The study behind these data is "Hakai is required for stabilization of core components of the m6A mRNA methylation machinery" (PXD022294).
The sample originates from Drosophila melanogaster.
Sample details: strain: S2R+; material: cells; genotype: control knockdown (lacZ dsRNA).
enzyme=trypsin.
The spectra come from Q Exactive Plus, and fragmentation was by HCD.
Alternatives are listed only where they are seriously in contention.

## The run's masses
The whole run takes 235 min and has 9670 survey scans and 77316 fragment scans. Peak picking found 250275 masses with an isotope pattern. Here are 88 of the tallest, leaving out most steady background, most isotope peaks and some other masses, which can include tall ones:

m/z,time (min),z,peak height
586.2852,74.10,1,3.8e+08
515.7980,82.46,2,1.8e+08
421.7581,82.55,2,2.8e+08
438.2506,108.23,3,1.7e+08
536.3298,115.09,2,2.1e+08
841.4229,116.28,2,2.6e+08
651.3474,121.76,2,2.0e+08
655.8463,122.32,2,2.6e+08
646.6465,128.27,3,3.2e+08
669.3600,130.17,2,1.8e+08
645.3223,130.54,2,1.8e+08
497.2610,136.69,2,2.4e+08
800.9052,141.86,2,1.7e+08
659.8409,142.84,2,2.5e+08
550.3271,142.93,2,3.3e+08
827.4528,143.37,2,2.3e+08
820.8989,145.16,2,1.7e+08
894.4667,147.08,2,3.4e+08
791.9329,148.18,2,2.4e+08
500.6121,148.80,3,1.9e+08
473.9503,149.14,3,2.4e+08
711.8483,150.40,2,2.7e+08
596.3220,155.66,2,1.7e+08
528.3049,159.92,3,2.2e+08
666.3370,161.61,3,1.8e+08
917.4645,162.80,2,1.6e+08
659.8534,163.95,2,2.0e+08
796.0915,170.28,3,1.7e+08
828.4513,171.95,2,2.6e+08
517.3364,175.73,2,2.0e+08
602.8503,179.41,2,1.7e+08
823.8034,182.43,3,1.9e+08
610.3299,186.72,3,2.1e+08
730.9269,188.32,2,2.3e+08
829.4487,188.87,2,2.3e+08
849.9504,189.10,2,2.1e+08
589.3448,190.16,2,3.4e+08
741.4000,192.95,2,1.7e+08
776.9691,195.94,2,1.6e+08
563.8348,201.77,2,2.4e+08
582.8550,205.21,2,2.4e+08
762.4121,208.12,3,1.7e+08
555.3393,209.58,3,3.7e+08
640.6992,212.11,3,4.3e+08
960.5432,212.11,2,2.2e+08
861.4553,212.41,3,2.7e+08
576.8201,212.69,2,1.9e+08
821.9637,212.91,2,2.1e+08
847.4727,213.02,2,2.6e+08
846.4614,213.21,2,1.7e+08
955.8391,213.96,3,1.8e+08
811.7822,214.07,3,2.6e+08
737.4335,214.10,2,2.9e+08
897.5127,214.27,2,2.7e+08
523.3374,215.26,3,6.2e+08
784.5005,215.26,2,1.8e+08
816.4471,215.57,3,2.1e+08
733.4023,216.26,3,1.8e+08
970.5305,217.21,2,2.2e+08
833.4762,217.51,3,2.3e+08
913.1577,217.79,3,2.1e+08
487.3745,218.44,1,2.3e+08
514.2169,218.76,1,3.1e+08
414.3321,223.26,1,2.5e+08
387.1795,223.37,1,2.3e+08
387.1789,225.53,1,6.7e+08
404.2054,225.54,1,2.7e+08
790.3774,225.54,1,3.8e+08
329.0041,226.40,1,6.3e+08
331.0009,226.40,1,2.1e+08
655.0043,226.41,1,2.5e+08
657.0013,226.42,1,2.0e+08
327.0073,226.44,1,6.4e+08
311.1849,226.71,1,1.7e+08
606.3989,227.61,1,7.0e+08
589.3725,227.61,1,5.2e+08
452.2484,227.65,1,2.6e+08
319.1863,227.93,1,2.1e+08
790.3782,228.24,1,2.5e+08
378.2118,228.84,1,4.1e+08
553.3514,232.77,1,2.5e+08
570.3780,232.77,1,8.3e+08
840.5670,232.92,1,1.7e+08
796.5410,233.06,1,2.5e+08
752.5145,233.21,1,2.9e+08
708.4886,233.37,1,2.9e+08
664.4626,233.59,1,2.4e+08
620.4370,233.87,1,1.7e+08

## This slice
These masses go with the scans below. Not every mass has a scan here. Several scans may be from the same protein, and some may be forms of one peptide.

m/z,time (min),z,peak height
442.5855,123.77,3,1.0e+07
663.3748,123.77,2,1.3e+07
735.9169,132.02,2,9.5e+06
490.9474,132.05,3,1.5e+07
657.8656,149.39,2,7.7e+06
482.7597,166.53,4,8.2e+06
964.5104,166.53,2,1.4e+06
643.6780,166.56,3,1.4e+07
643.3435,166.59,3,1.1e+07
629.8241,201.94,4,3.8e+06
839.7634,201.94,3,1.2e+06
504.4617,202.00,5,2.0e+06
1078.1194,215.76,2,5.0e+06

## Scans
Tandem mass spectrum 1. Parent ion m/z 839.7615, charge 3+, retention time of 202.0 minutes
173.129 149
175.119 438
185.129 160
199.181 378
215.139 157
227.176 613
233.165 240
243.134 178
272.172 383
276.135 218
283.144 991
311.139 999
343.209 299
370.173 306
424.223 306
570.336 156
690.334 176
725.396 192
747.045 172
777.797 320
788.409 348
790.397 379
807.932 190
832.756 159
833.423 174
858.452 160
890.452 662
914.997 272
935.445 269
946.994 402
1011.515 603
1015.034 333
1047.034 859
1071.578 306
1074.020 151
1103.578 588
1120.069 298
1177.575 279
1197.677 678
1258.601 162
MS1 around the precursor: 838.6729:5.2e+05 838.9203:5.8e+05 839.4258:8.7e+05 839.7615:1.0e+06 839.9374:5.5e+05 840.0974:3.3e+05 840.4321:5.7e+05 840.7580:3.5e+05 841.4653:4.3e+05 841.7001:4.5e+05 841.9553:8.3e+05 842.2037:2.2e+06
Assigned peaks: 175.119 is y1 +R | 1258.601 is y10 | 790.397 is y13++ +ALH | 890.452 is y15++ +TV | 946.994 is y16++ +L | 1011.515 is y17++ +E | 1047.034 is y18++ +A | 1103.578 is y19++ +L | 311.139 is b2 +FY | 424.223 is b3 +L | 858.452 is y15-CH4SO++ | 914.997 is y16-CH4SO++ | 1015.034 is y18-CH4SO++ | 1071.578 is y19-CH4SO++ | 283.144 is a2 | 833.423 is p-H2O+++ | 185.129 is internal-LA | 215.139 is internal-LT | 243.134 is internal-EL
Putative peptide: FYLAELTVALHTLHEM[Oxidation]GYVHR as its M+1 isotope (good)
From: non-specific serine/threonine protein kinase (sti, M9PI41)

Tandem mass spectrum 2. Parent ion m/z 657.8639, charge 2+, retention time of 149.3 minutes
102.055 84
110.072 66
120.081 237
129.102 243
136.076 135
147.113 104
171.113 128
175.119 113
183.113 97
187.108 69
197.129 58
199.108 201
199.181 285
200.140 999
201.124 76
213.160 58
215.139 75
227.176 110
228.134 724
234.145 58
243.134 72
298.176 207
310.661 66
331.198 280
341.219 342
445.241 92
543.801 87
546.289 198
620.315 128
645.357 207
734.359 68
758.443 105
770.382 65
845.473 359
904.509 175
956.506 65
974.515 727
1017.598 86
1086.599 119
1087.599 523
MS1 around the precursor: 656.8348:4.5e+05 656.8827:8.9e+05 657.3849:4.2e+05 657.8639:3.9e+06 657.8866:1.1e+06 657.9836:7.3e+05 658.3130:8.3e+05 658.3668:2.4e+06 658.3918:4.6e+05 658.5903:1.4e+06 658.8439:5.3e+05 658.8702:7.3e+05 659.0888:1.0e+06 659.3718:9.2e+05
Assigned peaks: 147.113 is y1 +K | 234.145 is y2 +S | 331.198 is y3 +P | 445.241 is y4 +N | 546.289 is y5 +T | 645.357 is y6 +V | 758.443 is y7 +L | 845.473 is y8 +S | 974.515 is y9 +E | 1087.599 is y10 +I | 228.134 is b2 +NL | 341.219 is b3 +I | 129.102 is y1-H2O | 956.506 is y9-H2O | 200.140 is a2 | 183.113 is internal-SL-H2O | 199.181 is internal-LI-CO | 201.124 is internal-SL | 213.160 is internal-LV | 215.139 is internal-IE-CO | 227.176 is internal-LI | 243.134 is internal-IE | 102.055 is imm E
Putative peptide: NLIESLVTNPSK (firm)
From: non-specific serine/threonine protein kinase (sti, M9PI41)

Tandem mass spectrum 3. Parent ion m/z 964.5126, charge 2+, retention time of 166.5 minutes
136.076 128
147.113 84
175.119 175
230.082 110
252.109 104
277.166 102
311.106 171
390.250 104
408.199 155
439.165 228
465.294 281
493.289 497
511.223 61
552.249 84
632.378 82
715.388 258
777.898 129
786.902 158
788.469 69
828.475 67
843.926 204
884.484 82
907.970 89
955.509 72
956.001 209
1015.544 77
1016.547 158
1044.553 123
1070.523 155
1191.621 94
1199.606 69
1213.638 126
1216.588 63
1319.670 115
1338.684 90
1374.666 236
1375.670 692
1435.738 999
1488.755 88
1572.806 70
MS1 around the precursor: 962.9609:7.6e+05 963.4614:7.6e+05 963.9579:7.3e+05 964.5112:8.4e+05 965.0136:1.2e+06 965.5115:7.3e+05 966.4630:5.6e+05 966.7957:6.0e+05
Assigned peaks: 175.119 is y1 +R | 715.388 is y6 | 828.475 is y7 +I | 1044.553 is y9 +SE | 1191.621 is y10 +F | 1338.684 is y11 +F | 1435.738 is y12 +P | 1572.806 is y13 +H | 786.902 is y13++ | 843.926 is y14++ +N | 907.970 is y15++ +K | 493.289 is b4 | 884.484 is b7 +PFF | 1213.638 is b10 +SEI | 777.898 is y13-H2O++ | 465.294 is a4 | 955.509 is p-H2O++ | 956.001 is p-NH3++ | 252.109 is internal-NH | 511.223 is internal-FFSE
Putative peptide: IKNHPFFSEIPWGSIR (firm)
From: non-specific serine/threonine protein kinase (sti, M9PI41)

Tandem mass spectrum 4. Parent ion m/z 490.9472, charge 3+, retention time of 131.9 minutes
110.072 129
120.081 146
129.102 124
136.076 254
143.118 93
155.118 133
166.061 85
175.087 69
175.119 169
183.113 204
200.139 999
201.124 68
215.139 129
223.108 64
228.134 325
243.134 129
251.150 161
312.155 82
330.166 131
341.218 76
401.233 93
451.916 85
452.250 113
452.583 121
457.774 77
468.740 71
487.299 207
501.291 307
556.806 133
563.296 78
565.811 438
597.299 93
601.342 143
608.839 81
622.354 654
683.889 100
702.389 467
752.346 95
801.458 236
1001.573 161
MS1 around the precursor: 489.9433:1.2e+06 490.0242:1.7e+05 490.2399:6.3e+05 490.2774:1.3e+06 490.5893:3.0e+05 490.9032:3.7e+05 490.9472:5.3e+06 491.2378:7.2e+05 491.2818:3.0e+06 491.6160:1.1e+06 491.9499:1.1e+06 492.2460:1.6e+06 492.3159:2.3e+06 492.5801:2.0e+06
Compared with scan 2, this peptide measures about 156.11 Da heavier. Shared peaks include that scan's b2 and b3. Shifted by that mass: that scan's y3 to 487.299 (y4 here), y4 to 601.342 (y5 here), y5 to 702.389 (y6 here), y6 to 801.458 (y7 here), y8 to 1001.573 (y9 here).
Assigned peaks: 175.119 is y1 +R | 487.299 is y4 +PSK | 601.342 is y5 +N | 702.389 is y6 +T | 801.458 is y7 +V | 401.233 is y7++ | 457.774 is y8++ +L | 1001.573 is y9 +S | 501.291 is y9++ | 565.811 is y10++ +E | 622.354 is y11++ +I | 228.134 is b2 +NL | 341.218 is b3 +I | 556.806 is y10-H2O++ | 452.250 is b4-H2O | 200.139 is a2 | 183.113 is internal-SL-H2O | 201.124 is internal-SL | 215.139 is internal-IE-CO | 243.134 is internal-IE | 312.155 is internal-IES-H2O | 330.166 is internal-IES
Putative peptide: NLIESLVTNPSKR (firm)
From: non-specific serine/threonine protein kinase (sti, M9PI41)

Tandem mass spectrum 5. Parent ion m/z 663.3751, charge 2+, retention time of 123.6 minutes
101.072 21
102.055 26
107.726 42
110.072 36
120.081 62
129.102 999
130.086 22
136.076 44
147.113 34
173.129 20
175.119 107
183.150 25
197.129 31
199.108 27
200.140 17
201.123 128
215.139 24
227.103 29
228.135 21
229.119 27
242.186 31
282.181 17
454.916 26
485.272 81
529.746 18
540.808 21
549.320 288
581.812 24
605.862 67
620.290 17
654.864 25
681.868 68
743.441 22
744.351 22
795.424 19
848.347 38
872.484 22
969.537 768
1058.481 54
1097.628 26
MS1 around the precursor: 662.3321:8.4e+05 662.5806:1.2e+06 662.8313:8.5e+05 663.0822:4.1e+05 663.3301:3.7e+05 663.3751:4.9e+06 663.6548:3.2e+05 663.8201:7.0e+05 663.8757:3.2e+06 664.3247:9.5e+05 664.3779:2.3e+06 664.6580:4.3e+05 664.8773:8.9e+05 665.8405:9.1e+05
Assigned peaks: 175.119 is y1 +R | 743.441 is y6 | 872.484 is y7 +E | 969.537 is y8 +P | 485.272 is y8++ | 1097.628 is y9 +K | 549.320 is y9++ | 605.862 is y10++ +I | 229.119 is b2 +DI | 540.808 is y9-NH3++ | 201.123 is a2 | 654.864 is p-NH3++ | 199.108 is internal-PE-CO | 200.140 is internal-NI-CO | 227.103 is internal-PE | 228.135 is internal-NI | 242.186 is internal-IK | 102.055 is imm E
Putative peptide: DIKPENILIDR (firm)
From: non-specific serine/threonine protein kinase (sti, M9PI41)

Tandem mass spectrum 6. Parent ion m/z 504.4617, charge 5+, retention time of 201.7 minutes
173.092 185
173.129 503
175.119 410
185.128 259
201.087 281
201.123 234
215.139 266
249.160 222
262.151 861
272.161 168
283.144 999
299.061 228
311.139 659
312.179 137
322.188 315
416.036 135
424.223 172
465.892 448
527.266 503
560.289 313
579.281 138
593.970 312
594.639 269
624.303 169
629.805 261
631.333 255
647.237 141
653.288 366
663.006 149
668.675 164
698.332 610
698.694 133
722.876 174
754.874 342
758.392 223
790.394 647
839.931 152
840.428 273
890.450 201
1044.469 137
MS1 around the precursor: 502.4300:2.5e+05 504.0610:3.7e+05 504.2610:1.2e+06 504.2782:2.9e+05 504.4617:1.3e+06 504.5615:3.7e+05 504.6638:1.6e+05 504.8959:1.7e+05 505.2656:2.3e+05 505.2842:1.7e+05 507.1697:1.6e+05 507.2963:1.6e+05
Assigned peaks: 175.119 is y1 +R | 312.179 is y2 +H | 631.333 is y5 +GYV | 1044.469 is y8 +HEM[Oxidation] | 579.281 is y9++ +L | 629.805 is y10++ +T | 698.332 is y11++ +H | 465.892 is y11+++ | 754.874 is y12++ +L | 790.394 is y13++ +A | 527.266 is y13+++ | 839.931 is y14++ +V | 560.289 is y14+++ | 890.450 is y15++ +T | 593.970 is y15+++ | 311.139 is b2 +FY | 424.223 is b3 +L | 624.303 is b5 +AE | 722.876 is y12-CH4SO++ | 758.392 is y13-CH4SO++ | 283.144 is a2 | 173.092 is internal-AE-CO | 173.129 is internal-TV-CO | 185.128 is internal-LA | 201.087 is internal-AE | 201.123 is internal-TV | 215.139 is internal-LT | 272.161 is internal-TVA | 322.188 is internal-ALH | 840.428 is y14++ isotope
Putative peptide: FYLAELTVALHTLHEM[Oxidation]GYVHR as its M+2 isotope (firm)
From: non-specific serine/threonine protein kinase (sti, M9PI41)

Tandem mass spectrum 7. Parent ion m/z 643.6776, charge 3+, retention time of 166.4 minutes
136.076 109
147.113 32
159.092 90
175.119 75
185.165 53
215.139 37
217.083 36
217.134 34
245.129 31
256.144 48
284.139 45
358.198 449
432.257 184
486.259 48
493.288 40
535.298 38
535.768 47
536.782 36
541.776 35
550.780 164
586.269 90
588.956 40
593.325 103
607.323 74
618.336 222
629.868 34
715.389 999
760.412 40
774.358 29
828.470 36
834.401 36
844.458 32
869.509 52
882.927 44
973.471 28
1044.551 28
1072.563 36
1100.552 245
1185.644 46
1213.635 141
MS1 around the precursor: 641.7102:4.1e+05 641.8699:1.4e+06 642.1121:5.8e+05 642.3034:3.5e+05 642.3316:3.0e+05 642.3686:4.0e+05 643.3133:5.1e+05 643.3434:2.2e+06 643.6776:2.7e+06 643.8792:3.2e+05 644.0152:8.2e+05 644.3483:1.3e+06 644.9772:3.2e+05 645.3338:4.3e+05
Assigned peaks: 175.119 is y1 +R | 432.257 is y4 +GSI | 618.336 is y5 +W | 715.389 is y6 +P | 358.198 is y6++ | 828.470 is y7 +I | 1044.551 is y9 +SE | 493.288 is b4 | 486.259 is b8++ | 1100.552 is b9 +E | 550.780 is b9++ | 1213.635 is b10 +I | 607.323 is b10++ | 541.776 is b9-H2O++ | 1072.563 is a9 | 1185.644 is a10 | 217.083 is internal-SE | 217.134 is internal-PF-CO | 245.129 is internal-PF | 256.144 is internal-PW-CO | 284.139 is internal-PW | 159.092 is imm W
Putative peptide: IKNHPFFSEIPWGSIR as its M+1 isotope (firm)
From: non-specific serine/threonine protein kinase (sti, M9PI41)

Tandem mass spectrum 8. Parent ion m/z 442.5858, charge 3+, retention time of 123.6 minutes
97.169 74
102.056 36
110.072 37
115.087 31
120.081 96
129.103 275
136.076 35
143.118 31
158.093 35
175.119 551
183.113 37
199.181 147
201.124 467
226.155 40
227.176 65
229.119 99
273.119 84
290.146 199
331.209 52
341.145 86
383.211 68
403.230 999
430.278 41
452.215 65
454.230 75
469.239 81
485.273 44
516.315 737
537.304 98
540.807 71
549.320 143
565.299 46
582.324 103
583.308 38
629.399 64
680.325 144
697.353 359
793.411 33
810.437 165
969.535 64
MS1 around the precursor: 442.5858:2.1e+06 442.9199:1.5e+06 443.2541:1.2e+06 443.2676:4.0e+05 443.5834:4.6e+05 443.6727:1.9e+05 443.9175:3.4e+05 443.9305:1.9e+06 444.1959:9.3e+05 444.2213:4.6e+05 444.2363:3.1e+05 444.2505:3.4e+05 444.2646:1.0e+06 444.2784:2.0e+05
The same neutral mass as scan 5, at another charge and at about the same time. Shared peaks include scan 5's b2, y1, y8, y8++ and y9++.
Assigned peaks: 175.119 is y1 +R | 290.146 is y2 +D | 403.230 is y3 +I | 516.315 is y4 +L | 629.399 is y5 +I | 969.535 is y8 +PEN | 485.273 is y8++ | 549.320 is y9++ +K | 229.119 is b2 +DI | 583.308 is b5 +KPE | 697.353 is b6 +N | 810.437 is b7 +I | 158.093 is y1-NH3 | 273.119 is y2-NH3 | 540.807 is y9-NH3++ | 565.299 is b5-H2O | 680.325 is b6-NH3 | 793.411 is b7-NH3 | 201.124 is a2 | 199.181 is internal-IL-CO | 226.155 is internal-KP | 227.176 is internal-IL | 341.145 is internal-PEN | 454.230 is internal-PENI | 469.239 is internal-KPEN | 102.056 is imm E
Putative peptide: DIKPENILIDR (firm)
From: non-specific serine/threonine protein kinase (sti, M9PI41)

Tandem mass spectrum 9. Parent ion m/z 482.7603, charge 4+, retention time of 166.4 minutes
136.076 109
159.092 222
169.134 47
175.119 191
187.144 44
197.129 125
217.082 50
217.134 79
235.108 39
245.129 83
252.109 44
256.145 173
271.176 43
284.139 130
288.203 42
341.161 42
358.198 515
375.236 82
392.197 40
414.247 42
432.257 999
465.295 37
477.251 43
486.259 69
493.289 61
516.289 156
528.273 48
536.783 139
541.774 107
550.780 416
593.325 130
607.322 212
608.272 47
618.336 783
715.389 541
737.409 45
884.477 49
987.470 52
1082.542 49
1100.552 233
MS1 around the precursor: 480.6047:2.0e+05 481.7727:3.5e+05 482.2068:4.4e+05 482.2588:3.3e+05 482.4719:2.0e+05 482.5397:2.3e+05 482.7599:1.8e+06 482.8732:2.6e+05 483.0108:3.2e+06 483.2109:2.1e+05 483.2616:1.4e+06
Same neutral mass as scan 3, in a different charge state and at about the same time. The peaks in common include that scan's b4, b7, y1 and y6.
Assigned peaks: 175.119 is y1 +R | 288.203 is y2 +I | 375.236 is y3 +S | 432.257 is y4 +G | 618.336 is y5 +W | 715.389 is y6 +P | 358.198 is y6++ | 493.289 is b4 | 737.409 is b6 +PF | 884.477 is b7 +F | 486.259 is b8++ +S | 1100.552 is b9 +E | 550.780 is b9++ | 607.322 is b10++ +I | 271.176 is y2-NH3 | 414.247 is y4-H2O | 477.251 is b8-H2O++ | 1082.542 is b9-H2O | 541.774 is b9-H2O++ | 465.295 is a4 | 217.082 is internal-SE | 217.134 is internal-PF-CO | 235.108 is internal-FS | 245.129 is internal-PF | 252.109 is internal-NH | 256.145 is internal-PW-CO | 284.139 is internal-PW | 341.161 is internal-PWG | 392.197 is internal-PFF | 608.272 is internal-PFFSE | 159.092 is imm W
Putative peptide: IKNHPFFSEIPWGSIR (firm)
From: non-specific serine/threonine protein kinase (sti, M9PI41)

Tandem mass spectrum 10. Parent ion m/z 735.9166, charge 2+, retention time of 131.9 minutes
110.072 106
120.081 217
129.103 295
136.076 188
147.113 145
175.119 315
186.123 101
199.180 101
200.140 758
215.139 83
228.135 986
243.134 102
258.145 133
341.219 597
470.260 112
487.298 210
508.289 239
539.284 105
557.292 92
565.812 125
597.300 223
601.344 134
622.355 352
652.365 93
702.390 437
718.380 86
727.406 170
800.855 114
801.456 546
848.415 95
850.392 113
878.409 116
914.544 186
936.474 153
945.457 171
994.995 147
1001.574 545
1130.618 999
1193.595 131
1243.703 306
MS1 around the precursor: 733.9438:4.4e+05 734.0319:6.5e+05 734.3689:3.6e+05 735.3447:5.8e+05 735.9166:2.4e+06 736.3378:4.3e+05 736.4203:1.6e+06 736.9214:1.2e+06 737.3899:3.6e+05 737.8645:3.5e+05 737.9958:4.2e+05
Same neutral mass as scan 4, in a different charge state and at about the same time. The peaks in common include scan 4's y1, y4, y5, y6, y7, y9, y10++ and y11++.
Assigned peaks: 175.119 is y1 +R | 487.298 is y4 +PSK | 601.344 is y5 +N | 702.390 is y6 +T | 801.456 is y7 +V | 914.544 is y8 +L | 1001.574 is y9 +S | 1130.618 is y10 +E | 565.812 is y10++ | 1243.703 is y11 +I | 622.355 is y11++ | 228.135 is b2 +NL | 341.219 is b3 +I | 470.260 is b4 +E | 557.292 is b5 +S | 539.284 is b5-H2O | 652.365 is b6-H2O | 200.140 is a2 | 727.406 is p-NH3++ | 215.139 is internal-IE-CO | 243.134 is internal-IE
Putative peptide: NLIESLVTNPSKR (firm)
From: non-specific serine/threonine protein kinase (sti, M9PI41)

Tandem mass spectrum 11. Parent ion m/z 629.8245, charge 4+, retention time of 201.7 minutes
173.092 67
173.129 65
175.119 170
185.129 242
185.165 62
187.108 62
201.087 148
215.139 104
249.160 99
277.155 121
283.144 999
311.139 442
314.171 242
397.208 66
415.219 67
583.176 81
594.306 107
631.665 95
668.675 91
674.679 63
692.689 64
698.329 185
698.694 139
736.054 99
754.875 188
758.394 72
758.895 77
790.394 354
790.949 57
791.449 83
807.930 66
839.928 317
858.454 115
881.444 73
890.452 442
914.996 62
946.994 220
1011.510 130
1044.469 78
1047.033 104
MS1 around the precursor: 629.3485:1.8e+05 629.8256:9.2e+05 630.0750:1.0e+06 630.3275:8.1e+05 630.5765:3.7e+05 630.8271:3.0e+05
Assigned peaks: 175.119 is y1 +R | 1044.469 is y8 | 698.329 is y11++ +HTL | 754.875 is y12++ +L | 790.394 is y13++ +A | 839.928 is y14++ +V | 890.452 is y15++ +T | 946.994 is y16++ +L | 631.665 is y16+++ | 1011.510 is y17++ +E | 674.679 is y17+++ | 1047.033 is y18++ +A | 736.054 is y19+++ +L | 311.139 is b2 +FY | 758.394 is y13-CH4SO++ | 807.930 is y14-CH4SO++ | 858.454 is y15-CH4SO++ | 881.444 is y15-H2O++ | 914.996 is y16-CH4SO++ | 283.144 is a2 | 173.092 is internal-AE-CO | 185.129 is internal-LA | 201.087 is internal-AE | 215.139 is internal-LT | 249.160 is internal-YL-CO | 277.155 is internal-YL | 314.171 is internal-LAE | 415.219 is internal-AELT | 758.895 is y13-CH4SO++ isotope
Putative peptide: FYLAELTVALHTLHEM[Oxidation]GYVHR (firm)
From: non-specific serine/threonine protein kinase (sti, M9PI41)

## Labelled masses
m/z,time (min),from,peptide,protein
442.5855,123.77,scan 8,DIKPENILIDR,sti
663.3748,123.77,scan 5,DIKPENILIDR,sti
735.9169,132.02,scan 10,NLIESLVTNPSKR,sti
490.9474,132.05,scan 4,NLIESLVTNPSKR,sti
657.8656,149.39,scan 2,NLIESLVTNPSK,sti
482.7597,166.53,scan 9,IKNHPFFSEIPWGSIR,sti
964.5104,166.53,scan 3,IKNHPFFSEIPWGSIR,sti
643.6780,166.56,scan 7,IKNHPFFSEIPWGSIR as its M+1 isotope,sti
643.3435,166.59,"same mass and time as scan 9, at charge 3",IKNHPFFSEIPWGSIR,sti
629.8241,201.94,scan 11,FYLAELTVALHTLHEM[Oxidation]GYVHR,sti
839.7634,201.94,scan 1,FYLAELTVALHTLHEM[Oxidation]GYVHR as its M+1 isotope,sti
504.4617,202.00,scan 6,FYLAELTVALHTLHEM[Oxidation]GYVHR as its M+2 isotope,sti
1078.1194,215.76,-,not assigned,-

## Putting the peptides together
- Scans 1, 2, 3, 4, 5, 6, 7, 8, 9, 10 and 11: 5 peptides of non-specific serine/threonine protein kinase (sti, M9PI41). These scans cover residues 211-242, 359-371 and 377-392 of its 1858 residues.